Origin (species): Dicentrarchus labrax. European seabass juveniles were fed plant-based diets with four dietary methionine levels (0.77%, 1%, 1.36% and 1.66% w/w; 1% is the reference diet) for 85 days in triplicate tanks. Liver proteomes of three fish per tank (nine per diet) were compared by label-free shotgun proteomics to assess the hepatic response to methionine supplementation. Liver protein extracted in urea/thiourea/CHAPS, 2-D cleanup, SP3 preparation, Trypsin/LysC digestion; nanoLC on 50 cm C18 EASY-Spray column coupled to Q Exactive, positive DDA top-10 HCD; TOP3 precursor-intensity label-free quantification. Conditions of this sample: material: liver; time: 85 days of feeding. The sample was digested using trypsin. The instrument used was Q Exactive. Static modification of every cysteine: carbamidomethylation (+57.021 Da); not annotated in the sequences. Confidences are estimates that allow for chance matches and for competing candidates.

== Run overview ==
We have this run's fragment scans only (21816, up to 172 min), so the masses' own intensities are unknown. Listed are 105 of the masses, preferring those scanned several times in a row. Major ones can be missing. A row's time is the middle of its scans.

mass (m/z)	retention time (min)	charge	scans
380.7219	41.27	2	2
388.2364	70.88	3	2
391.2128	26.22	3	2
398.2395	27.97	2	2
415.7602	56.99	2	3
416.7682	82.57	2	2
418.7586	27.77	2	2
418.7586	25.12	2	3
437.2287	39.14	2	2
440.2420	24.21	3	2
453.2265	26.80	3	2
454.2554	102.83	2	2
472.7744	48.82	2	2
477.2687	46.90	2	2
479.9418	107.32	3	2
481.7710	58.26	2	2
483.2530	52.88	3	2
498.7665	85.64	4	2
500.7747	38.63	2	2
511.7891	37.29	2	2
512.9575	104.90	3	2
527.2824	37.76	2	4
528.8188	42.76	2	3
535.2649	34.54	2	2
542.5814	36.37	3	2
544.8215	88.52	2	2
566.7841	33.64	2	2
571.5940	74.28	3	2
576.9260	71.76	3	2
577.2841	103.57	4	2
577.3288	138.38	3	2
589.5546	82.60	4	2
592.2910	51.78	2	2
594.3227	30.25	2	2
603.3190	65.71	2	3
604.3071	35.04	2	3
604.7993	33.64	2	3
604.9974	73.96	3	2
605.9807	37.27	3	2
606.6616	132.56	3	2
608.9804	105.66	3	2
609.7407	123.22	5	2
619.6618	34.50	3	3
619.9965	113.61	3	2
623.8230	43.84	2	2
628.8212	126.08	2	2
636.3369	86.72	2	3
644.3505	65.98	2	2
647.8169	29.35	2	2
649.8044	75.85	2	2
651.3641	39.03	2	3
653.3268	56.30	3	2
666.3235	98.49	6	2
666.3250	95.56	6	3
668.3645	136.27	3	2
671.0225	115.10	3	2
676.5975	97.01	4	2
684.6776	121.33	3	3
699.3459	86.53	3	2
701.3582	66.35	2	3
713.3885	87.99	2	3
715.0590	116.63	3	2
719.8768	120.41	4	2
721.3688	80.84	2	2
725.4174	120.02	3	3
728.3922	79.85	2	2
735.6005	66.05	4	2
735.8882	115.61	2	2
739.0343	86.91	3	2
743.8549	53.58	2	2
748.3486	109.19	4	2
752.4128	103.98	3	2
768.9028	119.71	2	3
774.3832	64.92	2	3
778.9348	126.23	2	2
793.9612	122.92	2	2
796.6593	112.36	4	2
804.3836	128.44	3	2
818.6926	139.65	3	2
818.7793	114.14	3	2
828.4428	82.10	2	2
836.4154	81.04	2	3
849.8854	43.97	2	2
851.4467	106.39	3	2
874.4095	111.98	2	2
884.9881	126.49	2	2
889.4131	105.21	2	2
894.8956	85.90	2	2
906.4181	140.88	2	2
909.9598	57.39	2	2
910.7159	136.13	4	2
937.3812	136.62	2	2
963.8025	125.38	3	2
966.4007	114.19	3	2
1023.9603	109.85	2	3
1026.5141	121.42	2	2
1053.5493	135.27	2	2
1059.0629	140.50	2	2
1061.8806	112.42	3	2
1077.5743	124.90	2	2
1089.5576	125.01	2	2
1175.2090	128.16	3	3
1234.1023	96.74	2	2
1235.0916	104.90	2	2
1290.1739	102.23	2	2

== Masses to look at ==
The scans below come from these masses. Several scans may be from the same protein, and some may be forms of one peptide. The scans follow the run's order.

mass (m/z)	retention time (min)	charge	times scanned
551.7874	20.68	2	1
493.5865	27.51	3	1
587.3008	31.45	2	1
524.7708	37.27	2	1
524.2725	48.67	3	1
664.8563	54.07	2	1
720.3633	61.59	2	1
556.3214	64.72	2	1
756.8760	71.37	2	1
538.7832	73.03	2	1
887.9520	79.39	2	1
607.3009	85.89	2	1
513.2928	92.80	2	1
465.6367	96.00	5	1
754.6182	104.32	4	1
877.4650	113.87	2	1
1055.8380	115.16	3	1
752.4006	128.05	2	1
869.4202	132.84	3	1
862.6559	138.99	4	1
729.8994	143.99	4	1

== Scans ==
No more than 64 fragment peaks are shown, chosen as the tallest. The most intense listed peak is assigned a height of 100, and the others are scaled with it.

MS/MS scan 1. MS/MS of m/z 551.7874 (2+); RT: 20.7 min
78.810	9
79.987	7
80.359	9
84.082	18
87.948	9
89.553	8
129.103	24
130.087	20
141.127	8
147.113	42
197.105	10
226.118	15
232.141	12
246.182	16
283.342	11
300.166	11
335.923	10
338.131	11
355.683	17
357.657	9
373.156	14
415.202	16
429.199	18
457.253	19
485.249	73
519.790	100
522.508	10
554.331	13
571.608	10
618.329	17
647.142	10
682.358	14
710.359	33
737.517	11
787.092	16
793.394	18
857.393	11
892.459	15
Peptide call: GRDGVPQM[Oxidation]VK
Estimated probability: 90%
Protein: Enoyl reductase (ER) domain-containing protein (A0A8P4G658)
Matched peaks:
78.810	9 (?)
79.987	7 (?)
80.359	9 (?)
84.082	18 (imm K-NH3)
87.948	9 (?)
89.553	8 (?)
129.103	24 (y1-H2O)
130.087	20 (y1-NH3)
141.127	8 (?)
147.113	42 (y1)
197.105	10 (b2-NH3)
226.118	15 (?)
232.141	12 (?)
246.182	16 (y2)
283.342	11 (?)
300.166	11 (?)
335.923	10 (?)
338.131	11 (?)
355.683	17 (b7²⁺)
357.657	9 (?)
373.156	14 (int(PQM[Oxidation]))
415.202	16 (?)
429.199	18 (b8²⁺)
457.253	19 (a5)
485.249	73 (b5)
519.790	100 (p-CH4SO²⁺)
522.508	10 (?)
554.331	13 (y5-CH4SO)
571.608	10 (?)
618.329	17 (y5)
647.142	10 (?)
682.358	14 (?)
710.359	33 (b7)
737.517	11 (?)
787.092	16 (?)
793.394	18 (b8-CH4SO)
857.393	11 (b8)
892.459	15 (b9-CH4SO)

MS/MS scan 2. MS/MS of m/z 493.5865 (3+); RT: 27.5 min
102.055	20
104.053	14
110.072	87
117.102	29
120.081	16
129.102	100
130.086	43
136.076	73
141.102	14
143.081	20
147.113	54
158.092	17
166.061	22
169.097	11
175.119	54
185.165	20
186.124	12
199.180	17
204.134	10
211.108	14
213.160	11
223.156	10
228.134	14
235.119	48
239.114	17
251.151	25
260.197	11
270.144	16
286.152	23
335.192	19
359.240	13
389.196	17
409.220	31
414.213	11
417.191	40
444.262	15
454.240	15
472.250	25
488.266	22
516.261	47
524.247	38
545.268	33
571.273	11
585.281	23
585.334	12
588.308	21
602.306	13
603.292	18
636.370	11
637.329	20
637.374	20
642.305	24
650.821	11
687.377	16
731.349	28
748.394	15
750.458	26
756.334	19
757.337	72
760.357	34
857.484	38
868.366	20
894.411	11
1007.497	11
Peptide call: REMVSQYLHTSK
Estimated probability: 99%
Protein: Diaphanous related formin 1 (A0A8C4I047)
Matched peaks:
102.055	20 (imm E)
104.053	14 (imm M)
110.072	87 (imm H)
117.102	29 (?)
120.081	16 (?)
129.102	100 (y1-H2O)
130.086	43 (y1-NH3)
136.076	73 (imm Y)
141.102	14 (?)
143.081	20 (?)
147.113	54 (y1)
158.092	17 (?)
166.061	22 (?)
169.097	11 (?)
175.119	54 (?)
185.165	20 (?)
186.124	12 (?)
199.180	17 (?)
204.134	10 (?)
211.108	14 (?)
213.160	11 (?)
223.156	10 (?)
228.134	14 (?)
235.119	48 (?)
239.114	17 (?)
251.151	25 (?)
260.197	11 (?)
270.144	16 (?)
286.152	23 (b2)
335.192	19 (y3)
359.240	13 (?)
389.196	17 (a3)
409.220	31 (?)
414.213	11 (int(YLH))
417.191	40 (b3)
444.262	15 (?)
454.240	15 (y4-H2O)
472.250	25 (y4)
488.266	22 (a4)
516.261	47 (b4)
524.247	38 (?)
545.268	33 (?)
571.273	11 (?)
585.281	23 (b5-H2O)
585.334	12 (y5)
588.308	21 (?)
602.306	13 (?)
603.292	18 (b5)
636.370	11 (?)
637.329	20 (?)
637.374	20 (?)
642.305	24 (?)
650.821	11 (?)
687.377	16 (?)
731.349	28 (b6)
748.394	15 (y6)
750.458	26 (?)
756.334	19 (?)
757.337	72 (?)
760.357	34 (?)
857.484	38 (?)
868.366	20 (?)
894.411	11 (b7)
1007.497	11 (b8)

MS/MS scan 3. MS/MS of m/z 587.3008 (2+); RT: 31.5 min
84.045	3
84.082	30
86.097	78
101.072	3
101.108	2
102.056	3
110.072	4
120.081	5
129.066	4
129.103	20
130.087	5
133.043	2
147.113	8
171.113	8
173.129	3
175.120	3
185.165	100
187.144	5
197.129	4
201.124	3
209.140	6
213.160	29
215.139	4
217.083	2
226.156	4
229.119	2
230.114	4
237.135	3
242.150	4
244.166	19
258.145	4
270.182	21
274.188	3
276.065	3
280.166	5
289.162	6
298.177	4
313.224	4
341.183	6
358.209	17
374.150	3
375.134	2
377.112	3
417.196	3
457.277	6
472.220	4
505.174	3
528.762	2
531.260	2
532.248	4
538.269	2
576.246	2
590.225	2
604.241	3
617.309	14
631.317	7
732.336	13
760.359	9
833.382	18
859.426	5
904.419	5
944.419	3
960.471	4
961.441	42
Peptide call: VLGATDCVNPK
Estimated probability: 99%
Protein: Enoyl reductase (ER) domain-containing protein (A0A8P4G658)
Matched peaks:
84.045	3 (?)
84.082	30 (imm K-NH3)
86.097	78 (imm L/I)
101.072	3 (int(GA-CO))
101.108	2 (imm K)
102.056	3 (?)
110.072	4 (?)
120.081	5 (?)
129.066	4 (int(GA))
129.103	20 (y1-H2O)
130.087	5 (y1-NH3)
133.043	2 (imm C(cam))
147.113	8 (y1)
171.113	8 (int(LG))
173.129	3 (?)
175.120	3 (?)
185.165	100 (a2)
187.144	5 (?)
197.129	4 (?)
201.124	3 (?)
209.140	6 (?)
213.160	29 (b2)
215.139	4 (?)
217.083	2 (int(TD))
226.156	4 (y2-H2O)
229.119	2 (?)
230.114	4 (int(GAT))
237.135	3 (?)
242.150	4 (int(LGA))
244.166	19 (y2)
258.145	4 (?)
270.182	21 (b3)
274.188	3 (?)
276.065	3 (int(DC))
280.166	5 (?)
289.162	6 (?)
298.177	4 (?)
313.224	4 (?)
341.183	6 (y3-NH3)
358.209	17 (y3)
374.150	3 (int(CVN))
375.134	2 (int(DCV))
377.112	3 (int(TDC))
417.196	3 (y7²⁺)
457.277	6 (y4)
472.220	4 (y9-H2O²⁺)
505.174	3 (?)
528.762	2 (y10-H2O²⁺)
531.260	2 (?)
532.248	4 (?)
538.269	2 (?)
576.246	2 (?)
590.225	2 (?)
604.241	3 (?)
617.309	14 (y5)
631.317	7 (?)
732.336	13 (y6)
760.359	9 (?)
833.382	18 (y7)
859.426	5 (?)
904.419	5 (y8)
944.419	3 (y9-NH3)
960.471	4 (?)
961.441	42 (y9)

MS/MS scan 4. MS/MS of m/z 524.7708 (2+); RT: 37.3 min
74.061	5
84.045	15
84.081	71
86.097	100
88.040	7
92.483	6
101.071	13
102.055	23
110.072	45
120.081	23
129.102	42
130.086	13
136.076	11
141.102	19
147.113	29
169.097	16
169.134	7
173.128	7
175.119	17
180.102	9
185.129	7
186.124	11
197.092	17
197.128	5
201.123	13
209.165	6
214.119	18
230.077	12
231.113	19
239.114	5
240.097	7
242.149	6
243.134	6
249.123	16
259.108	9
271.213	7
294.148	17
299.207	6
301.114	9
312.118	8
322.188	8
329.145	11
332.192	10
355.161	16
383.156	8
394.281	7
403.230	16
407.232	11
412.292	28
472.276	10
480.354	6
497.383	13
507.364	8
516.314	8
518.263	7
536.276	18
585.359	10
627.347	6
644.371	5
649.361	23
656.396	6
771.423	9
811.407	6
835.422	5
Peptide call: VNDAIELM[Oxidation]K
Estimated probability: 99%
Protein: Enoyl reductase (ER) domain-containing protein (A0A8P4G658)
Matched peaks:
74.061	5 (?)
84.045	15 (imm E-H2O)
84.081	71 (imm K-NH3)
86.097	100 (imm L/I)
88.040	7 (imm D)
92.483	6 (?)
101.071	13 (?)
102.055	23 (imm E)
110.072	45 (?)
120.081	23 (?)
129.102	42 (y1-H2O)
130.086	13 (y1-NH3)
136.076	11 (?)
141.102	19 (?)
147.113	29 (y1)
169.097	16 (?)
169.134	7 (?)
173.128	7 (?)
175.119	17 (?)
180.102	9 (?)
185.129	7 (?)
186.124	11 (a2)
197.092	17 (b2-NH3)
197.128	5 (?)
201.123	13 (?)
209.165	6 (?)
214.119	18 (b2)
230.077	12 (?)
231.113	19 (?)
239.114	5 (?)
240.097	7 (?)
242.149	6 (?)
243.134	6 (?)
249.123	16 (?)
259.108	9 (?)
271.213	7 (?)
294.148	17 (y2)
299.207	6 (?)
301.114	9 (int(NDA))
312.118	8 (b3-NH3)
322.188	8 (?)
329.145	11 (b3)
332.192	10 (?)
355.161	16 (?)
383.156	8 (b4-NH3)
394.281	7 (?)
403.230	16 (?)
407.232	11 (y3)
412.292	28 (?)
472.276	10 (y4-CH4SO)
480.354	6 (?)
497.383	13 (?)
507.364	8 (?)
516.314	8 (?)
518.263	7 (y4-H2O)
536.276	18 (y4)
585.359	10 (y5-CH4SO)
627.347	6 (?)
644.371	5 (?)
649.361	23 (y5)
656.396	6 (y6-CH4SO)
771.423	9 (y7-CH4SO)
811.407	6 (?)
835.422	5 (y7)

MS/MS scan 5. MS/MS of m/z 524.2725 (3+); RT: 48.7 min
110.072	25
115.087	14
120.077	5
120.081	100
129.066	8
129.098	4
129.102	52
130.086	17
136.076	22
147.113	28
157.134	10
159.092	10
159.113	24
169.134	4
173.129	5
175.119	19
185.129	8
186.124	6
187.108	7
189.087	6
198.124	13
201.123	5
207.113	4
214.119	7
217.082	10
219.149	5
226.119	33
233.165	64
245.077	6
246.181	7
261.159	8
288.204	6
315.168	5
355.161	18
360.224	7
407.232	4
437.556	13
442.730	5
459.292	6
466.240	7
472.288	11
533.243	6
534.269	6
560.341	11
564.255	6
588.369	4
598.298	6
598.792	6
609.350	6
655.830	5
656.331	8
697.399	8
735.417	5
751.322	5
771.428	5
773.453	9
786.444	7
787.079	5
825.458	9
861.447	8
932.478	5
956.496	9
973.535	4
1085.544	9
Peptide call: FIPQEMGAHTVNVK
Estimated probability: 99%
Protein: Filamin C, gamma b (actin binding protein 280) (LOC127374452, A0A8C4HEM5)
Matched peaks:
110.072	25 (imm H)
115.087	14 (?)
120.077	5 (?)
120.081	100 (imm F)
129.066	8 (int(GA))
129.098	4 (?)
129.102	52 (y1-H2O)
130.086	17 (y1-NH3)
136.076	22 (?)
147.113	28 (y1)
157.134	10 (?)
159.092	10 (?)
159.113	24 (?)
169.134	4 (?)
173.129	5 (int(TV-CO))
175.119	19 (?)
185.129	8 (?)
186.124	6 (int(VN-CO))
187.108	7 (?)
189.087	6 (?)
198.124	13 (int(PQ-CO))
201.123	5 (int(TV))
207.113	4 (?)
214.119	7 (int(VN))
217.082	10 (?)
219.149	5 (?)
226.119	33 (int(PQ))
233.165	64 (a2)
245.077	6 (?)
246.181	7 (y2)
261.159	8 (b2)
288.204	6 (?)
315.168	5 (int(TVN))
355.161	18 (int(PQE))
360.224	7 (y3)
407.232	4 (?)
437.556	13 (y12³⁺)
442.730	5 (?)
459.292	6 (y4)
466.240	7 (?)
472.288	11 (?)
533.243	6 (?)
534.269	6 (y10-H2O²⁺)
560.341	11 (y5)
564.255	6 (?)
588.369	4 (?)
598.298	6 (?)
598.792	6 (y11-NH3²⁺)
609.350	6 (?)
655.830	5 (y12²⁺)
656.331	8 (y12²⁺+i)
697.399	8 (y6)
735.417	5 (?)
751.322	5 (?)
771.428	5 (?)
773.453	9 (?)
786.444	7 (?)
787.079	5 (?)
825.458	9 (y8)
861.447	8 (?)
932.478	5 (?)
956.496	9 (y9)
973.535	4 (?)
1085.544	9 (y10)

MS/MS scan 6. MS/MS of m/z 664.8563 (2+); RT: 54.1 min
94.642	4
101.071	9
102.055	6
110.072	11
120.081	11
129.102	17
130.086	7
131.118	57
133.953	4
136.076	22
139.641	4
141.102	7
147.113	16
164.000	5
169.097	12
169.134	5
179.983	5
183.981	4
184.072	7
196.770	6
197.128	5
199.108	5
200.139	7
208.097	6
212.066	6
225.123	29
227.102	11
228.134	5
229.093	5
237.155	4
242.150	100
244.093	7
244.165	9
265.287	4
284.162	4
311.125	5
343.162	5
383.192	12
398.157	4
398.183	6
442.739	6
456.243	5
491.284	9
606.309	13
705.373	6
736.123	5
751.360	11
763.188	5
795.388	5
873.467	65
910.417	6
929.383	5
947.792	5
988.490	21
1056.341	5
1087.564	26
Peptide call: LQVDPAVDTSGVK
Estimated probability: 99%
Protein: Filamin C, gamma b (actin binding protein 280) (LOC127374452, A0A8C4HEM5)
Matched peaks:
94.642	4 (?)
101.071	9 (imm Q)
102.055	6 (?)
110.072	11 (?)
120.081	11 (?)
129.102	17 (y1-H2O)
130.086	7 (y1-NH3)
131.118	57 (?)
133.953	4 (?)
136.076	22 (?)
139.641	4 (?)
141.102	7 (int(PA-CO))
147.113	16 (y1)
164.000	5 (?)
169.097	12 (int(PA))
169.134	5 (?)
179.983	5 (?)
183.981	4 (?)
184.072	7 (?)
196.770	6 (?)
197.128	5 (?)
199.108	5 (?)
200.139	7 (int(QV-CO))
208.097	6 (?)
212.066	6 (?)
225.123	29 (b2-NH3)
227.102	11 (?)
228.134	5 (int(QV))
229.093	5 (?)
237.155	4 (?)
242.150	100 (b2)
244.093	7 (?)
244.165	9 (?)
265.287	4 (?)
284.162	4 (?)
311.125	5 (?)
343.162	5 (int(QVD))
383.192	12 (int(VDPA))
398.157	4 (?)
398.183	6 (?)
442.739	6 (?)
456.243	5 (b4)
491.284	9 (y5)
606.309	13 (y6)
705.373	6 (y7)
736.123	5 (?)
751.360	11 (?)
763.188	5 (?)
795.388	5 (?)
873.467	65 (y9)
910.417	6 (?)
929.383	5 (?)
947.792	5 (?)
988.490	21 (y10)
1056.341	5 (?)
1087.564	26 (y11)

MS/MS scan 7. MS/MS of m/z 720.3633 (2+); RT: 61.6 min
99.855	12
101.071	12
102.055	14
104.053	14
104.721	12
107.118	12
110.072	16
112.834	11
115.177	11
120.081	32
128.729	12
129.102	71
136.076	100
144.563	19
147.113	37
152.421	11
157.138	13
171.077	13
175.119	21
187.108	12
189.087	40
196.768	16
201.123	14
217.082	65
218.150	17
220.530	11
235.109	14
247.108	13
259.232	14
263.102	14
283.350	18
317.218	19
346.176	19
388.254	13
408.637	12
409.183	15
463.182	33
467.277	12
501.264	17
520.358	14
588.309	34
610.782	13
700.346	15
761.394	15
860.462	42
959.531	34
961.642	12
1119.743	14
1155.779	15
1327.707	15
Peptide call: SEYTVVNQMAVAK
Estimated probability: 99%
Protein: Enoyl reductase (ER) domain-containing protein (A0A8P4G658)
Matched peaks:
99.855	12 (?)
101.071	12 (imm Q)
102.055	14 (imm E)
104.053	14 (imm M)
104.721	12 (?)
107.118	12 (?)
110.072	16 (?)
112.834	11 (?)
115.177	11 (?)
120.081	32 (?)
128.729	12 (?)
129.102	71 (y1-H2O)
136.076	100 (imm Y)
144.563	19 (?)
147.113	37 (y1)
152.421	11 (?)
157.138	13 (?)
171.077	13 (?)
175.119	21 (?)
187.108	12 (?)
189.087	40 (a2)
196.768	16 (?)
201.123	14 (y2-NH3)
217.082	65 (b2)
218.150	17 (y2)
220.530	11 (?)
235.109	14 (?)
247.108	13 (?)
259.232	14 (?)
263.102	14 (?)
283.350	18 (?)
317.218	19 (y3)
346.176	19 (?)
388.254	13 (y4)
408.637	12 (?)
409.183	15 (?)
463.182	33 (b4-H2O)
467.277	12 (?)
501.264	17 (?)
520.358	14 (?)
588.309	34 (?)
610.782	13 (?)
700.346	15 (?)
761.394	15 (y7)
860.462	42 (y8)
959.531	34 (y9)
961.642	12 (?)
1119.743	14 (?)
1155.779	15 (?)
1327.707	15 (?)

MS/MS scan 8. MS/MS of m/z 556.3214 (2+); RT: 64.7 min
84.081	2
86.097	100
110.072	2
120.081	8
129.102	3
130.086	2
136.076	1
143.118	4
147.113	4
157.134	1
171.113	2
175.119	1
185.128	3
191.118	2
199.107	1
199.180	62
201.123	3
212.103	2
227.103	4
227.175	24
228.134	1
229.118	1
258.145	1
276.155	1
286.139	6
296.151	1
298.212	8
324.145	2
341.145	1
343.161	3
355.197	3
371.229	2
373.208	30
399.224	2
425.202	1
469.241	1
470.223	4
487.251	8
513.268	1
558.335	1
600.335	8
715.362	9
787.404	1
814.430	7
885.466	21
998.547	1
Peptide call: IIAVDINPEK
Estimated probability: 99%
Protein: Enoyl reductase (ER) domain-containing protein (A0A8P4G658)
Matched peaks:
84.081	2 (imm K-NH3)
86.097	100 (imm L/I)
110.072	2 (?)
120.081	8 (?)
129.102	3 (y1-H2O)
130.086	2 (y1-NH3)
136.076	1 (?)
143.118	4 (int(AV-CO))
147.113	4 (y1)
157.134	1 (int(IA-CO))
171.113	2 (int(AV))
175.119	1 (?)
185.128	3 (int(IA))
191.118	2 (?)
199.107	1 (int(PE-CO))
199.180	62 (a2)
201.123	3 (int(DI-CO))
212.103	2 (int(NP))
227.103	4 (int(PE))
227.175	24 (b2)
228.134	1 (int(IN))
229.118	1 (int(DI))
258.145	1 (y2-H2O)
276.155	1 (y2)
286.139	6 (int(AVD))
296.151	1 (?)
298.212	8 (b3)
324.145	2 (?)
341.145	1 (int(NPE))
343.161	3 (int(DIN))
355.197	3 (y3-H2O)
371.229	2 (?)
373.208	30 (y3)
399.224	2 (int(IAVD))
425.202	1 (?)
469.241	1 (y4-H2O)
470.223	4 (y4-NH3)
487.251	8 (y4)
513.268	1 (?)
558.335	1 (?)
600.335	8 (y5)
715.362	9 (y6)
787.404	1 (?)
814.430	7 (y7)
885.466	21 (y8)
998.547	1 (y9)

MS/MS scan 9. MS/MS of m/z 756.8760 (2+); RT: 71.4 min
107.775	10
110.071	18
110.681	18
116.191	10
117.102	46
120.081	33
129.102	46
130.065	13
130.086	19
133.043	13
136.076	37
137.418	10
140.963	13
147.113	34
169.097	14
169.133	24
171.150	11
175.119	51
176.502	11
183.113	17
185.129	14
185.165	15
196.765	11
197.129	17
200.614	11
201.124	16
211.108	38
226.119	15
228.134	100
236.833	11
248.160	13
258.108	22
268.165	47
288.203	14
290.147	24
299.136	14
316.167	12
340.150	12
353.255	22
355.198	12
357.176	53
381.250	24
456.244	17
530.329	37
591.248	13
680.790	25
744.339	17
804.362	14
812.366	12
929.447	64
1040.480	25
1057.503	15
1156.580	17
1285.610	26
Peptide call: VQEVQPAAVWDDR
Estimated probability: 99%
Protein: Elongator complex protein 1 (elp1, A0A8C4GLD6)
Matched peaks:
107.775	10 (?)
110.071	18 (?)
110.681	18 (?)
116.191	10 (?)
117.102	46 (?)
120.081	33 (?)
129.102	46 (?)
130.065	13 (?)
130.086	19 (?)
133.043	13 (?)
136.076	37 (?)
137.418	10 (?)
140.963	13 (?)
147.113	34 (?)
169.097	14 (?)
169.133	24 (?)
171.150	11 (?)
175.119	51 (y1)
176.502	11 (?)
183.113	17 (?)
185.129	14 (?)
185.165	15 (?)
196.765	11 (?)
197.129	17 (?)
200.614	11 (?)
201.124	16 (?)
211.108	38 (b2-NH3)
226.119	15 (?)
228.134	100 (b2)
236.833	11 (?)
248.160	13 (?)
258.108	22 (?)
268.165	47 (?)
288.203	14 (?)
290.147	24 (y2)
299.136	14 (?)
316.167	12 (?)
340.150	12 (b3-NH3)
353.255	22 (?)
355.198	12 (?)
357.176	53 (b3)
381.250	24 (?)
456.244	17 (b4)
530.329	37 (?)
591.248	13 (y4)
680.790	25 (?)
744.339	17 (?)
804.362	14 (?)
812.366	12 (?)
929.447	64 (y8)
1040.480	25 (y9-NH3)
1057.503	15 (y9)
1156.580	17 (y10)
1285.610	26 (y11)

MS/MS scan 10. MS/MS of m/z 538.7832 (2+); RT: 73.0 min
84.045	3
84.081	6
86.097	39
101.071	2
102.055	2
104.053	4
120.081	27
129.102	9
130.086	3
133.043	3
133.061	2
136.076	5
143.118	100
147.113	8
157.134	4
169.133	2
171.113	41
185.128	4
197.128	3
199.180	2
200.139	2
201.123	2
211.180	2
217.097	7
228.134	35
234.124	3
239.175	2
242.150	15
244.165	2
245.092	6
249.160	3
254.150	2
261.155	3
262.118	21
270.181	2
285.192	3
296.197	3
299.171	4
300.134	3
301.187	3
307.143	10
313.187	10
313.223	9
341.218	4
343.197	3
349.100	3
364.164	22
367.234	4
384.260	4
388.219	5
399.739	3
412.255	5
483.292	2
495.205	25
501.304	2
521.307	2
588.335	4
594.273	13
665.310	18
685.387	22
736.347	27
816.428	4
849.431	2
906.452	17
Peptide call: AVGLAAVMGCK
Estimated probability: 99%
Protein: Enoyl reductase (ER) domain-containing protein (A0A8P4G658)
Matched peaks:
84.045	3 (?)
84.081	6 (imm K-NH3)
86.097	39 (imm L/I)
101.071	2 (?)
102.055	2 (?)
104.053	4 (imm M)
120.081	27 (?)
129.102	9 (y1-H2O)
130.086	3 (y1-NH3)
133.043	3 (imm C(cam))
133.061	2 (?)
136.076	5 (?)
143.118	100 (a2)
147.113	8 (y1)
157.134	4 (int(LA-CO))
169.133	2 (?)
171.113	41 (b2)
185.128	4 (int(LA))
197.128	3 (?)
199.180	2 (?)
200.139	2 (a3)
201.123	2 (?)
211.180	2 (?)
217.097	7 (?)
228.134	35 (b3)
234.124	3 (?)
239.175	2 (?)
242.150	15 (int(GLA))
244.165	2 (?)
245.092	6 (?)
249.160	3 (?)
254.150	2 (?)
261.155	3 (?)
262.118	21 (?)
270.181	2 (int(VGL))
285.192	3 (?)
296.197	3 (?)
299.171	4 (?)
300.134	3 (?)
301.187	3 (?)
307.143	10 (y2)
313.187	10 (int(GLAA))
313.223	9 (a4)
341.218	4 (b4)
343.197	3 (?)
349.100	3 (int(MGC))
364.164	22 (y3)
367.234	4 (?)
384.260	4 (a5)
388.219	5 (?)
399.739	3 (?)
412.255	5 (b5)
483.292	2 (b6)
495.205	25 (y4)
501.304	2 (?)
521.307	2 (?)
588.335	4 (?)
594.273	13 (y5)
665.310	18 (y6)
685.387	22 (?)
736.347	27 (y7)
816.428	4 (?)
849.431	2 (y8)
906.452	17 (y9)

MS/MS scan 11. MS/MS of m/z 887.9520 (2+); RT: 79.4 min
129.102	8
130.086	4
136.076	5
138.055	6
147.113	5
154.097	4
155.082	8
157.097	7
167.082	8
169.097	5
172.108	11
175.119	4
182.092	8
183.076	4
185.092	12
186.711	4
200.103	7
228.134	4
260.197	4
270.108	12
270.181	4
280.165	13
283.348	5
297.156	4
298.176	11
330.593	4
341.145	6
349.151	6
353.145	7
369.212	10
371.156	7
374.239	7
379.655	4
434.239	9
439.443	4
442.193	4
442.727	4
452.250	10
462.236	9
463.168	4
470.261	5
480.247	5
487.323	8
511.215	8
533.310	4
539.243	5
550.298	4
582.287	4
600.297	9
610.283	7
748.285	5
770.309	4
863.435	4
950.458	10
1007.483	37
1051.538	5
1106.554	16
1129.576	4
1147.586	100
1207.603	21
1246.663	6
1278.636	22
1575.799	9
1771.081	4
Peptide call: QAPSIATVGSTCDLNLK
Estimated probability: 99%
Protein: Filamin C, gamma b (actin binding protein 280) (LOC127374452, A0A8C4HEM5)
Matched peaks:
129.102	8 (y1-H2O)
130.086	4 (y1-NH3)
136.076	5 (?)
138.055	6 (?)
147.113	5 (y1)
154.097	4 (?)
155.082	8 (?)
157.097	7 (?)
167.082	8 (?)
169.097	5 (?)
172.108	11 (a2)
175.119	4 (?)
182.092	8 (b2-H2O)
183.076	4 (b2-NH3)
185.092	12 (?)
186.711	4 (?)
200.103	7 (b2)
228.134	4 (?)
260.197	4 (y2)
270.108	12 (?)
270.181	4 (?)
280.165	13 (int(PSI-H2O))
283.348	5 (?)
297.156	4 (b3)
298.176	11 (int(PSI))
330.593	4 (?)
341.145	6 (?)
349.151	6 (?)
353.145	7 (?)
369.212	10 (int(APSI))
371.156	7 (?)
374.239	7 (y3)
379.655	4 (?)
434.239	9 (?)
439.443	4 (?)
442.193	4 (?)
442.727	4 (?)
452.250	10 (?)
462.236	9 (?)
463.168	4 (?)
470.261	5 (int(PSIAT))
480.247	5 (b5-NH3)
487.323	8 (y4)
511.215	8 (?)
533.310	4 (?)
539.243	5 (?)
550.298	4 (b6-H2O)
582.287	4 (?)
600.297	9 (?)
610.283	7 (?)
748.285	5 (?)
770.309	4 (?)
863.435	4 (y7)
950.458	10 (y8)
1007.483	37 (y9)
1051.538	5 (?)
1106.554	16 (y10)
1129.576	4 (?)
1147.586	100 (?)
1207.603	21 (y11)
1246.663	6 (?)
1278.636	22 (y12)
1575.799	9 (y15)
1771.081	4 (?)

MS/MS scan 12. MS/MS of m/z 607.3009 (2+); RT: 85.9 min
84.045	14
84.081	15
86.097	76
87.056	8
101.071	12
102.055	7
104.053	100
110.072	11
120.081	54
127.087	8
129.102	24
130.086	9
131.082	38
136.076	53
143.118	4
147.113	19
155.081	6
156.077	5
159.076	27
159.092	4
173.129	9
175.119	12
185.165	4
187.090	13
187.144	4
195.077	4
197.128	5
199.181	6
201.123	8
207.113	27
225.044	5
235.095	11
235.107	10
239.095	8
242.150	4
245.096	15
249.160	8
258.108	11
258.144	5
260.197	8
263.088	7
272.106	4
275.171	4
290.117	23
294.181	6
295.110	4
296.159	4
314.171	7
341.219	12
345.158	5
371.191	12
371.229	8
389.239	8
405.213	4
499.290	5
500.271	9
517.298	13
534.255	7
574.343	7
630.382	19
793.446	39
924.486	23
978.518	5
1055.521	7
Peptide call: SAMMYIQELK
Estimated probability: 99%
Protein: Diaphanous related formin 1 (A0A8C4I047)
Matched peaks:
84.045	14 (imm E-H2O)
84.081	15 (imm K-NH3)
86.097	76 (imm L/I)
87.056	8 (?)
101.071	12 (imm Q)
102.055	7 (imm E)
104.053	100 (imm M)
110.072	11 (?)
120.081	54 (?)
127.087	8 (?)
129.102	24 (y1-H2O)
130.086	9 (y1-NH3)
131.082	38 (a2)
136.076	53 (imm Y)
143.118	4 (?)
147.113	19 (y1)
155.081	6 (?)
156.077	5 (?)
159.076	27 (b2)
159.092	4 (?)
173.129	9 (?)
175.119	12 (?)
185.165	4 (?)
187.090	13 (?)
187.144	4 (?)
195.077	4 (?)
197.128	5 (?)
199.181	6 (?)
201.123	8 (?)
207.113	27 (?)
225.044	5 (?)
235.095	11 (int(MM-CO))
235.107	10 (?)
239.095	8 (?)
242.150	4 (int(IQ))
245.096	15 (?)
249.160	8 (?)
258.108	11 (int(QE))
258.144	5 (?)
260.197	8 (y2)
263.088	7 (int(MM))
272.106	4 (b3-H2O)
275.171	4 (?)
290.117	23 (b3)
294.181	6 (?)
295.110	4 (int(MY))
296.159	4 (?)
314.171	7 (?)
341.219	12 (?)
345.158	5 (?)
371.191	12 (int(IQE))
371.229	8 (y3-H2O)
389.239	8 (y3)
405.213	4 (int(YIQ))
499.290	5 (y4-H2O)
500.271	9 (y4-NH3)
517.298	13 (y4)
534.255	7 (int(YIQE))
574.343	7 (?)
630.382	19 (y5)
793.446	39 (y6)
924.486	23 (y7)
978.518	5 (?)
1055.521	7 (y8)

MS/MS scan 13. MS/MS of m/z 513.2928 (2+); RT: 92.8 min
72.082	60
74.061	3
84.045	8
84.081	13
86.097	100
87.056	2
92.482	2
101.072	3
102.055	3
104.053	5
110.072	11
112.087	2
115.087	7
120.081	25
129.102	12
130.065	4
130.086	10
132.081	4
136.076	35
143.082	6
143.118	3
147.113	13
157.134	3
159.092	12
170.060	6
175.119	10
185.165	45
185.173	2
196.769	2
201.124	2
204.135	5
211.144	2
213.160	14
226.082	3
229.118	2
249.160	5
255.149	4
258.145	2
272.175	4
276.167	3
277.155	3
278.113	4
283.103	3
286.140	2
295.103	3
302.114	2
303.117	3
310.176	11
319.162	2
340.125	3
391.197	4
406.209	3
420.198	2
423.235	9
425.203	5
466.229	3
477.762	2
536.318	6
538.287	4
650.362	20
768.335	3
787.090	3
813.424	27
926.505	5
Peptide call: VLYNLFTR
Estimated probability: 99%
Protein: Parvin, alpha a (A0A8C4HZG8)
Matched peaks:
72.082	60 (imm V)
74.061	3 (imm T)
84.045	8 (?)
84.081	13 (?)
86.097	100 (imm L/I)
87.056	2 (imm N)
92.482	2 (?)
101.072	3 (?)
102.055	3 (?)
104.053	5 (?)
110.072	11 (?)
112.087	2 (imm R-NH3)
115.087	7 (?)
120.081	25 (imm F)
129.102	12 (?)
130.065	4 (?)
130.086	10 (?)
132.081	4 (?)
136.076	35 (imm Y)
143.082	6 (?)
143.118	3 (?)
147.113	13 (?)
157.134	3 (?)
159.092	12 (?)
170.060	6 (?)
175.119	10 (y1)
185.165	45 (a2)
185.173	2 (?)
196.769	2 (?)
201.124	2 (?)
204.135	5 (?)
211.144	2 (?)
213.160	14 (b2)
226.082	3 (?)
229.118	2 (?)
249.160	5 (int(LY-CO))
255.149	4 (?)
258.145	2 (?)
272.175	4 (?)
276.167	3 (y2)
277.155	3 (int(LY))
278.113	4 (int(YN))
283.103	3 (?)
286.140	2 (?)
295.103	3 (?)
302.114	2 (?)
303.117	3 (?)
310.176	11 (?)
319.162	2 (?)
340.125	3 (?)
391.197	4 (int(LYN))
406.209	3 (y3-NH3)
420.198	2 (?)
423.235	9 (y3)
425.203	5 (?)
466.229	3 (?)
477.762	2 (?)
536.318	6 (y4)
538.287	4 (?)
650.362	20 (y5)
768.335	3 (?)
787.090	3 (?)
813.424	27 (y6)
926.505	5 (y7)

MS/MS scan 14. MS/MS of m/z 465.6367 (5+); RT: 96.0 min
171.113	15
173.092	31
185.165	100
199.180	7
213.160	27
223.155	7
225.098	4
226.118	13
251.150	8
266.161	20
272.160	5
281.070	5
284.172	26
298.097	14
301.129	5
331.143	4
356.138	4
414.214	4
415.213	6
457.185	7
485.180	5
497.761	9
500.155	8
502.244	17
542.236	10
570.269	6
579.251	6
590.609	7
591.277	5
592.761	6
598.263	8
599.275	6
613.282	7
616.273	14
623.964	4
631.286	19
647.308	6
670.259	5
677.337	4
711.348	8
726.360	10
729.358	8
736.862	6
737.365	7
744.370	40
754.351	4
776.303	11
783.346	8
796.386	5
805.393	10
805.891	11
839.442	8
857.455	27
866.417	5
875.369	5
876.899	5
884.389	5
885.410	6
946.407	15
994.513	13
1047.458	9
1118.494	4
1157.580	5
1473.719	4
Peptide call: IVATAVCHSDLYHLLESMHK
Estimated probability: 99%
Protein: Enoyl reductase (ER) domain-containing protein (A0A8P4G658)
Matched peaks:
171.113	15 (int(VA))
173.092	31 (int(AT))
185.165	100 (a2)
199.180	7 (?)
213.160	27 (b2)
223.155	7 (int(HL-CO))
225.098	4 (int(HS))
226.118	13 (?)
251.150	8 (int(HL))
266.161	20 (y2-H2O)
272.160	5 (int(VAT))
281.070	5 (?)
284.172	26 (y2)
298.097	14 (int(CH))
301.129	5 (int(YH))
331.143	4 (int(AVC))
356.138	4 (int(SMH))
414.214	4 (int(LYH))
415.213	6 (y3)
457.185	7 (?)
485.180	5 (int(ESMH))
497.761	9 (y8²⁺)
500.155	8 (int(CHSD))
502.244	17 (y4)
542.236	10 (?)
570.269	6 (?)
579.251	6 (?)
590.609	7 (y14³⁺)
591.277	5 (?)
592.761	6 (?)
598.263	8 (?)
599.275	6 (?)
613.282	7 (y5-H2O)
616.273	14 (?)
623.964	4 (?)
631.286	19 (y5)
647.308	6 (y16³⁺)
670.259	5 (?)
677.337	4 (?)
711.348	8 (?)
726.360	10 (y6-H2O)
729.358	8 (?)
736.862	6 (y12²⁺)
737.365	7 (y12²⁺+i)
744.370	40 (y6)
754.351	4 (?)
776.303	11 (?)
783.346	8 (?)
796.386	5 (y13-H2O²⁺)
805.393	10 (y13²⁺)
805.891	11 (y13²⁺+i)
839.442	8 (y7-H2O)
857.455	27 (y7)
866.417	5 (?)
875.369	5 (?)
876.899	5 (y14-NH3²⁺)
884.389	5 (?)
885.410	6 (y14²⁺)
946.407	15 (?)
994.513	13 (y8)
1047.458	9 (?)
1118.494	4 (?)
1157.580	5 (y9)
1473.719	4 (?)

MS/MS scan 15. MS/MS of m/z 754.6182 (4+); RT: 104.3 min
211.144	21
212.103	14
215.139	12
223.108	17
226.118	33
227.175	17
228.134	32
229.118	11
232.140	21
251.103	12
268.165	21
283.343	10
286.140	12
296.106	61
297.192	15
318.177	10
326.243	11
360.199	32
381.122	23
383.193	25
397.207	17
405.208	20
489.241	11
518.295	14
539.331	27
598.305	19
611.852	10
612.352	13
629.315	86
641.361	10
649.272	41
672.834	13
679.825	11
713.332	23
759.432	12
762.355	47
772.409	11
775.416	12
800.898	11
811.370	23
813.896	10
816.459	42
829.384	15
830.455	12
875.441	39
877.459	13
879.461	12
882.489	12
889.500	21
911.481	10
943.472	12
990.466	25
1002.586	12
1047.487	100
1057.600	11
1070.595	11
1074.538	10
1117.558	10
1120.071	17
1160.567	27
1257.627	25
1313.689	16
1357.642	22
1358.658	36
Peptide call: CYGPGLEPLGCIVNKPADFTIDTHGAGR
Estimated probability: 90%
Protein: Filamin C, gamma b (actin binding protein 280) (LOC127374452, A0A8C4HEM5)
Matched peaks:
211.144	21 (?)
212.103	14 (?)
215.139	12 (?)
223.108	17 (?)
226.118	33 (?)
227.175	17 (?)
228.134	32 (?)
229.118	11 (?)
232.140	21 (y2)
251.103	12 (?)
268.165	21 (?)
283.343	10 (?)
286.140	12 (?)
296.106	61 (a2)
297.192	15 (?)
318.177	10 (?)
326.243	11 (?)
360.199	32 (y4)
381.122	23 (b3)
383.193	25 (?)
397.207	17 (?)
405.208	20 (?)
489.241	11 (?)
518.295	14 (?)
539.331	27 (?)
598.305	19 (y6)
611.852	10 (?)
612.352	13 (?)
629.315	86 (?)
641.361	10 (?)
649.272	41 (?)
672.834	13 (?)
679.825	11 (?)
713.332	23 (y7)
759.432	12 (?)
762.355	47 (?)
772.409	11 (?)
775.416	12 (?)
800.898	11 (?)
811.370	23 (?)
813.896	10 (?)
816.459	42 (?)
829.384	15 (?)
830.455	12 (?)
875.441	39 (?)
877.459	13 (?)
879.461	12 (?)
882.489	12 (?)
889.500	21 (?)
911.481	10 (?)
943.472	12 (?)
990.466	25 (?)
1002.586	12 (?)
1047.487	100 (?)
1057.600	11 (?)
1070.595	11 (?)
1074.538	10 (y10)
1117.558	10 (?)
1120.071	17 (y21²⁺)
1160.567	27 (?)
1257.627	25 (?)
1313.689	16 (?)
1357.642	22 (y13)
1358.658	36 (?)
Probably mixed in: YSPLGDLLCEQGR (2+), giving b2 251.103, y4 489.241, y5 649.272, y6 762.355, y7 875.441, y8 990.466, y9 1047.487, y10 1160.567, y11 1257.627

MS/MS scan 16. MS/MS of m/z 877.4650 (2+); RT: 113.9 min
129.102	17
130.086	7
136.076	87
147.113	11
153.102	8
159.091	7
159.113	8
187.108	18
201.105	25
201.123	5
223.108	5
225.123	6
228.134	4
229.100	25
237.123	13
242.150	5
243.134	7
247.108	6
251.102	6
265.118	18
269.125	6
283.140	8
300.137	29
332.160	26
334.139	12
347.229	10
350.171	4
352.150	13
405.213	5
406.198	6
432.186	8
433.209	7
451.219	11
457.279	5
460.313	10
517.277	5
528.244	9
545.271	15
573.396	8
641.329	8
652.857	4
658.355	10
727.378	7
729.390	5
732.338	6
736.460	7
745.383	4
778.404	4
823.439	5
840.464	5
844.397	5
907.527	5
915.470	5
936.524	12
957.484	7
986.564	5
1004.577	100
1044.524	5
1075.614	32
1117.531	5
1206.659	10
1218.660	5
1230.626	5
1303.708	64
Peptide call: VSYTPMAPGNYLISIK
Estimated probability: 99%
Protein: Filamin C, gamma b (actin binding protein 280) (LOC127374452, A0A8C4HEM5)
Matched peaks:
129.102	17 (y1-H2O)
130.086	7 (y1-NH3)
136.076	87 (imm Y)
147.113	11 (y1)
153.102	8 (?)
159.091	7 (?)
159.113	8 (a2)
187.108	18 (b2)
201.105	25 (int(PM-CO))
201.123	5 (int(IS))
223.108	5 (int(SY-CO))
225.123	6 (?)
228.134	4 (?)
229.100	25 (int(PM))
237.123	13 (int(YT-CO))
242.150	5 (?)
243.134	7 (?)
247.108	6 (int(YT-H2O))
251.102	6 (int(SY))
265.118	18 (int(YT))
269.125	6 (int(PGN))
283.140	8 (?)
300.137	29 (int(PMA))
332.160	26 (b3-H2O)
334.139	12 (int(SYT-H2O))
347.229	10 (y3)
350.171	4 (b3)
352.150	13 (int(SYT))
405.213	5 (?)
406.198	6 (?)
432.186	8 (int(PGNY))
433.209	7 (b4-H2O)
451.219	11 (b4)
457.279	5 (?)
460.313	10 (y4)
517.277	5 (?)
528.244	9 (?)
545.271	15 (int(PGNYL))
573.396	8 (y5)
641.329	8 (?)
652.857	4 (?)
658.355	10 (int(PGNYLI))
727.378	7 (?)
729.390	5 (?)
732.338	6 (b7-H2O)
736.460	7 (y6)
745.383	4 (?)
778.404	4 (?)
823.439	5 (?)
840.464	5 (?)
844.397	5 (?)
907.527	5 (y8)
915.470	5 (?)
936.524	12 (?)
957.484	7 (?)
986.564	5 (y9-H2O)
1004.577	100 (y9)
1044.524	5 (?)
1075.614	32 (y10)
1117.531	5 (?)
1206.659	10 (y11)
1218.660	5 (?)
1230.626	5 (?)
1303.708	64 (y12)

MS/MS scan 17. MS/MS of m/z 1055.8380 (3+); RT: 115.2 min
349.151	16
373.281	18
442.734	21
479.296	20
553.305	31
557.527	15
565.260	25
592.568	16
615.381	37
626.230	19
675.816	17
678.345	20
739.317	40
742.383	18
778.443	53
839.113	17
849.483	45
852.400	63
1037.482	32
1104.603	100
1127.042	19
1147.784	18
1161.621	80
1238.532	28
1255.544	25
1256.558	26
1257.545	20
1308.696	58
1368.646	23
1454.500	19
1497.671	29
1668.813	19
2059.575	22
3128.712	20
Peptide call: MNNHELLGQSMIESGSEFGPGTAYGNALIK
Estimated probability: 90%
Protein: Endophilin-B1 (A0A8C4IGU2)
Matched peaks:
349.151	16 (?)
373.281	18 (y3)
442.734	21 (?)
479.296	20 (?)
553.305	31 (?)
557.527	15 (?)
565.260	25 (?)
592.568	16 (?)
615.381	37 (y6)
626.230	19 (b5)
675.816	17 (b12-H2O²⁺)
678.345	20 (?)
739.317	40 (b6)
742.383	18 (?)
778.443	53 (y7)
839.113	17 (?)
849.483	45 (y8)
852.400	63 (b7)
1037.482	32 (b9)
1104.603	100 (y11)
1127.042	19 (?)
1147.784	18 (?)
1161.621	80 (y12)
1238.532	28 (b11-NH3)
1255.544	25 (b11)
1256.558	26 (?)
1257.545	20 (?)
1308.696	58 (y13)
1368.646	23 (b12)
1454.500	19 (?)
1497.671	29 (b13)
1668.813	19 (y17)
2059.575	22 (?)
3128.712	20 (?)

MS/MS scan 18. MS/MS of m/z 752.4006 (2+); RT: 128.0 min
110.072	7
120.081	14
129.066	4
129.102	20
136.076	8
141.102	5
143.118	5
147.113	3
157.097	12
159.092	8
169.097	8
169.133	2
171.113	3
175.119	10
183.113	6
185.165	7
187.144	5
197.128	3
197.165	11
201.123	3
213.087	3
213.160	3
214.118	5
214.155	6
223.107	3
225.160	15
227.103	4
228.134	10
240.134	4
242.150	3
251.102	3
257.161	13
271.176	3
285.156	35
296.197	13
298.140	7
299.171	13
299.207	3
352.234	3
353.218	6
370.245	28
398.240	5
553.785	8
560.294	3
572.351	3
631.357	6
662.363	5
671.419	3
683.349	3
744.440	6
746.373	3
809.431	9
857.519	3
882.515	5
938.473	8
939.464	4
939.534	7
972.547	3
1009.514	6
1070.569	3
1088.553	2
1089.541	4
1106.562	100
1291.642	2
Peptide call: GVAGIPAEFSIWTR
Estimated probability: 99%
Protein: Filamin C, gamma b (actin binding protein 280) (LOC127374452, A0A8C4HEM5)
Matched peaks:
110.072	7 (?)
120.081	14 (imm F)
129.066	4 (int(AG))
129.102	20 (a2)
136.076	8 (?)
141.102	5 (int(PA-CO))
143.118	5 (int(VA-CO))
147.113	3 (?)
157.097	12 (b2)
159.092	8 (imm W)
169.097	8 (int(PA))
169.133	2 (?)
171.113	3 (int(VA))
175.119	10 (y1)
183.113	6 (int(SI-H2O))
185.165	7 (?)
187.144	5 (?)
197.128	3 (?)
197.165	11 (?)
201.123	3 (int(SI))
213.087	3 (?)
213.160	3 (?)
214.118	5 (?)
214.155	6 (?)
223.107	3 (?)
225.160	15 (?)
227.103	4 (?)
228.134	10 (b3)
240.134	4 (?)
242.150	3 (int(AGI))
251.102	3 (?)
257.161	13 (a4)
271.176	3 (?)
285.156	35 (b4)
296.197	13 (?)
298.140	7 (int(PAE))
299.171	13 (?)
299.207	3 (?)
352.234	3 (?)
353.218	6 (?)
370.245	28 (a5)
398.240	5 (b5)
553.785	8 (y9²⁺)
560.294	3 (?)
572.351	3 (?)
631.357	6 (?)
662.363	5 (y5)
671.419	3 (?)
683.349	3 (?)
744.440	6 (?)
746.373	3 (?)
809.431	9 (y6)
857.519	3 (?)
882.515	5 (?)
938.473	8 (y7)
939.464	4 (?)
939.534	7 (?)
972.547	3 (?)
1009.514	6 (y8)
1070.569	3 (?)
1088.553	2 (y9-H2O)
1089.541	4 (y9-NH3)
1106.562	100 (y9)
1291.642	2 (?)

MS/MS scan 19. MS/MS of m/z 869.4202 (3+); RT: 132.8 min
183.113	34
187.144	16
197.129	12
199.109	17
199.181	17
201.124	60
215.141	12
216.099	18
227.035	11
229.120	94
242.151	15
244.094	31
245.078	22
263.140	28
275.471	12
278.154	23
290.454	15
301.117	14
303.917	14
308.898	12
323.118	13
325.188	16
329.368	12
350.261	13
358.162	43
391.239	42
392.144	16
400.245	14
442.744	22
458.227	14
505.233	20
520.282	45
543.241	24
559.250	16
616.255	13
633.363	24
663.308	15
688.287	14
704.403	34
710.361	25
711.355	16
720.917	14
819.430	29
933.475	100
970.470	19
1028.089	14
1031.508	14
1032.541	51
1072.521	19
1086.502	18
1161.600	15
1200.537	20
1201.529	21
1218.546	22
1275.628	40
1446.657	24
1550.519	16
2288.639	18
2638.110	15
Peptide call: LDEFITHNM[Oxidation]TLDQVNDAIELMK
Estimated probability: 99%
Protein: Enoyl reductase (ER) domain-containing protein (A0A8P4G658)
Matched peaks:
183.113	34 (?)
187.144	16 (int(IT-CO))
197.129	12 (int(IT-H2O))
199.109	17 (?)
199.181	17 (?)
201.124	60 (a2)
215.141	12 (int(IT))
216.099	18 (int(DQ-CO))
227.035	11 (?)
229.120	94 (b2)
242.151	15 (?)
244.094	31 (int(DQ))
245.078	22 (int(DE))
263.140	28 (?)
275.471	12 (?)
278.154	23 (y2)
290.454	15 (?)
301.117	14 (int(NDA))
303.917	14 (?)
308.898	12 (?)
323.118	13 (?)
325.188	16 (?)
329.368	12 (?)
350.261	13 (?)
358.162	43 (b3)
391.239	42 (y3)
392.144	16 (int(DEF))
400.245	14 (?)
442.744	22 (?)
458.227	14 (int(TLDQ))
505.233	20 (b4)
520.282	45 (y4)
543.241	24 (?)
559.250	16 (b9²⁺)
616.255	13 (?)
633.363	24 (y5)
663.308	15 (?)
688.287	14 (?)
704.403	34 (y6)
710.361	25 (?)
711.355	16 (?)
720.917	14 (?)
819.430	29 (y7)
933.475	100 (y8)
970.470	19 (b8)
1028.089	14 (?)
1031.508	14 (?)
1032.541	51 (y9)
1072.521	19 (?)
1086.502	18 (?)
1161.600	15 (?)
1200.537	20 (b10-H2O)
1201.529	21 (b10-NH3)
1218.546	22 (b10)
1275.628	40 (y11)
1446.657	24 (b12)
1550.519	16 (?)
2288.639	18 (?)
2638.110	15 (?)

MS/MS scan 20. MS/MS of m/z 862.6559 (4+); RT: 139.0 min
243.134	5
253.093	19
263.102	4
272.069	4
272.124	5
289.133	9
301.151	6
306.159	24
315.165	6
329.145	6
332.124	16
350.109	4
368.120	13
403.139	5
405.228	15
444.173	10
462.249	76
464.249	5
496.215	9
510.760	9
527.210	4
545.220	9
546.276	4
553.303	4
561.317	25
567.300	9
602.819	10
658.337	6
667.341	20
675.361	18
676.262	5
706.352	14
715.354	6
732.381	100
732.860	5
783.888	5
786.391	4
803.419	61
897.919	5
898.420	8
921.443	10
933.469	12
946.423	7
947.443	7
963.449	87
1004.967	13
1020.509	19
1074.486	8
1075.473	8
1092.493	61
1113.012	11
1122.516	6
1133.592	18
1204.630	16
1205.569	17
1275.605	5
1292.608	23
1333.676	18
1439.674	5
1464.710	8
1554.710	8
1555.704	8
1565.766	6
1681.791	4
Peptide call: DHDKPISQVLAEMTN[Deamidated]GGVDFSLECAGNVGVMR
Estimated probability: 90%
Protein: Enoyl reductase (ER) domain-containing protein (A0A8P4G658)
Matched peaks:
243.134	5 (int(LE))
253.093	19 (b2)
263.102	4 (int(DF))
272.069	4 (?)
272.124	5 (int(GVD))
289.133	9 (y2-NH3)
301.151	6 (?)
306.159	24 (y2)
315.165	6 (int(SQV))
329.145	6 (int(N[Deamidated]GGV))
332.124	16 (?)
350.109	4 (b3-H2O)
368.120	13 (b3)
403.139	5 (int(CAGN))
405.228	15 (y3)
444.173	10 (?)
462.249	76 (y4)
464.249	5 (?)
496.215	9 (b4)
510.760	9 (b9²⁺)
527.210	4 (?)
545.220	9 (?)
546.276	4 (?)
553.303	4 (?)
561.317	25 (y5)
567.300	9 (b10²⁺)
602.819	10 (b11²⁺)
658.337	6 (y6-NH3)
667.341	20 (b12²⁺)
675.361	18 (y6)
676.262	5 (?)
706.352	14 (b6)
715.354	6 (y7-NH3)
732.381	100 (y7)
732.860	5 (b13²⁺)
783.888	5 (?)
786.391	4 (y8-NH3)
803.419	61 (y8)
897.919	5 (b17²⁺)
898.420	8 (b17²⁺+i)
921.443	10 (b8)
933.469	12 (?)
946.423	7 (y9-NH3)
947.443	7 (?)
963.449	87 (y9)
1004.967	13 (b19²⁺)
1020.509	19 (b9)
1074.486	8 (y10-H2O)
1075.473	8 (y10-NH3)
1092.493	61 (y10)
1113.012	11 (b21-H2O²⁺)
1122.516	6 (?)
1133.592	18 (b10)
1204.630	16 (b11)
1205.569	17 (y11)
1275.605	5 (?)
1292.608	23 (y12)
1333.676	18 (b12)
1439.674	5 (y13)
1464.710	8 (b13)
1554.710	8 (y14)
1555.704	8 (y14+i)
1565.766	6 (b14)
1681.791	4 (?)

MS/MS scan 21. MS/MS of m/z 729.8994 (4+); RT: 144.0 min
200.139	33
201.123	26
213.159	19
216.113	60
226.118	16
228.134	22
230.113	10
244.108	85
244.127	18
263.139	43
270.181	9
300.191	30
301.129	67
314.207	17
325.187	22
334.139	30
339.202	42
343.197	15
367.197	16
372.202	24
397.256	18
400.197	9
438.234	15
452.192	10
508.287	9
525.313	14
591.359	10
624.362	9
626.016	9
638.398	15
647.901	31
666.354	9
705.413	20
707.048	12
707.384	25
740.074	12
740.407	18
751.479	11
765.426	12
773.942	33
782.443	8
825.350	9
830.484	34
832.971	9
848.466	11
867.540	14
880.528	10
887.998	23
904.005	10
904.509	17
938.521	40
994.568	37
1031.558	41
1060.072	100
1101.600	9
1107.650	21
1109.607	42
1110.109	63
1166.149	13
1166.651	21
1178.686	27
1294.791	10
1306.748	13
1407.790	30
Peptide call: GWGVSVIVGWTDLHDISARPLQLIAGR
Estimated probability: 99%
Protein: Enoyl reductase (ER) domain-containing protein (A0A8P4G658)
Matched peaks:
200.139	33 (?)
201.123	26 (int(IS))
213.159	19 (int(VI))
216.113	60 (a2)
226.118	16 (int(GVS-H2O))
228.134	22 (?)
230.113	10 (?)
244.108	85 (b2)
244.127	18 (int(GVS))
263.139	43 (?)
270.181	9 (int(IVG))
300.191	30 (int(SVI))
301.129	67 (b3)
314.207	17 (?)
325.187	22 (?)
334.139	30 (?)
339.202	42 (int(PLQ))
343.197	15 (int(GVSV))
367.197	16 (?)
372.202	24 (a4)
397.256	18 (?)
400.197	9 (b4)
438.234	15 (?)
452.192	10 (?)
508.287	9 (?)
525.313	14 (?)
591.359	10 (y11²⁺)
624.362	9 (?)
626.016	9 (y17³⁺)
638.398	15 (?)
647.901	31 (y12²⁺)
666.354	9 (?)
705.413	20 (y13²⁺)
707.048	12 (y19³⁺)
707.384	25 (y19³⁺+i)
740.074	12 (y20³⁺)
740.407	18 (y20³⁺+i)
751.479	11 (?)
765.426	12 (y14-NH3²⁺)
773.942	33 (y14²⁺)
782.443	8 (?)
825.350	9 (?)
830.484	34 (y15²⁺)
832.971	9 (?)
848.466	11 (?)
867.540	14 (y8)
880.528	10 (?)
887.998	23 (y16²⁺)
904.005	10 (?)
904.509	17 (?)
938.521	40 (y17²⁺)
994.568	37 (?)
1031.558	41 (y18²⁺)
1060.072	100 (y19²⁺)
1101.600	9 (?)
1107.650	21 (?)
1109.607	42 (y20²⁺)
1110.109	63 (y20²⁺+i)
1166.149	13 (y21²⁺)
1166.651	21 (y21²⁺+i)
1178.686	27 (?)
1294.791	10 (y12)
1306.748	13 (?)
1407.790	30 (?)

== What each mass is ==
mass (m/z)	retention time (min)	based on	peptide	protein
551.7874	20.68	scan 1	GRDGVPQM[Oxidation]VK	Enoyl reductase (ER) domain-containing protein (A0A8P4G658)
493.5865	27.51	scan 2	REMVSQYLHTSK	Diaphanous related formin 1 (A0A8C4I047)
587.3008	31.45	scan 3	VLGATDCVNPK	Enoyl reductase (ER) domain-containing protein (A0A8P4G658)
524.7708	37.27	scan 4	VNDAIELM[Oxidation]K	Enoyl reductase (ER) domain-containing protein (A0A8P4G658)
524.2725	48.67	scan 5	FIPQEMGAHTVNVK	Filamin C, gamma b (actin binding protein 280) (A0A8C4HEM5)
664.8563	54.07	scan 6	LQVDPAVDTSGVK	Filamin C, gamma b (actin binding protein 280) (A0A8C4HEM5)
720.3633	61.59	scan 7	SEYTVVNQMAVAK	Enoyl reductase (ER) domain-containing protein (A0A8P4G658)
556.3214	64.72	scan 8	IIAVDINPEK	Enoyl reductase (ER) domain-containing protein (A0A8P4G658)
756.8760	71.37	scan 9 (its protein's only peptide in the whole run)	VQEVQPAAVWDDR	elp1 (rests on one peptide)
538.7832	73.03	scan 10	AVGLAAVMGCK	Enoyl reductase (ER) domain-containing protein (A0A8P4G658)
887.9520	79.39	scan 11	QAPSIATVGSTCDLNLK	Filamin C, gamma b (actin binding protein 280) (A0A8C4HEM5)
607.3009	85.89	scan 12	SAMMYIQELK	Diaphanous related formin 1 (A0A8C4I047)
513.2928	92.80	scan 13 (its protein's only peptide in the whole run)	VLYNLFTR	Parvin, alpha a (A0A8C4HZG8) (rests on one peptide)
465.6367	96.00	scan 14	IVATAVCHSDLYHLLESMHK	Enoyl reductase (ER) domain-containing protein (A0A8P4G658)
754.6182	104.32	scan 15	CYGPGLEPLGCIVNKPADFTIDTHGAGR	Filamin C, gamma b (actin binding protein 280) (A0A8C4HEM5)
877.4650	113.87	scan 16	VSYTPMAPGNYLISIK	Filamin C, gamma b (actin binding protein 280) (A0A8C4HEM5)
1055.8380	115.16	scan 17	MNNHELLGQSMIESGSEFGPGTAYGNALIK	Endophilin-B1 (A0A8C4IGU2)
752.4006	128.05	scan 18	GVAGIPAEFSIWTR	Filamin C, gamma b (actin binding protein 280) (A0A8C4HEM5)
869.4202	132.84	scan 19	LDEFITHNM[Oxidation]TLDQVNDAIELMK	Enoyl reductase (ER) domain-containing protein (A0A8P4G658)
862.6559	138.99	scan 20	DHDKPISQVLAEMTN[Deamidated]GGVDFSLECAGNVGVMR	Enoyl reductase (ER) domain-containing protein (A0A8P4G658)
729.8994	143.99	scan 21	GWGVSVIVGWTDLHDISARPLQLIAGR	Enoyl reductase (ER) domain-containing protein (A0A8P4G658)

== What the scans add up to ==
- Scans 1, 3, 4, 7, 8, 10, 14, 19, 20 and 21: 10 peptides of Enoyl reductase (ER) domain-containing protein (A0A8P4G658). These scans cover residues 74-93, 181-193, 236-246, 253-262, 268-310, 319-345, 357-366 and 375-396 of its 410 residues.
- Scans 2 and 12: 2 peptides of Diaphanous related formin 1 (A0A8C4I047). These scans cover residues 80-91 and 102-111 of its 1155 residues.
- Scans 5, 6, 11, 15, 16 and 18: 6 peptides of Filamin C, gamma b (actin binding protein 280) (LOC127374452, A0A8C4HEM5). These scans cover residues 718-745, 1288-1300, 2226-2242, 2366-2379, 2415-2428 and 2649-2664 of its 2812 residues.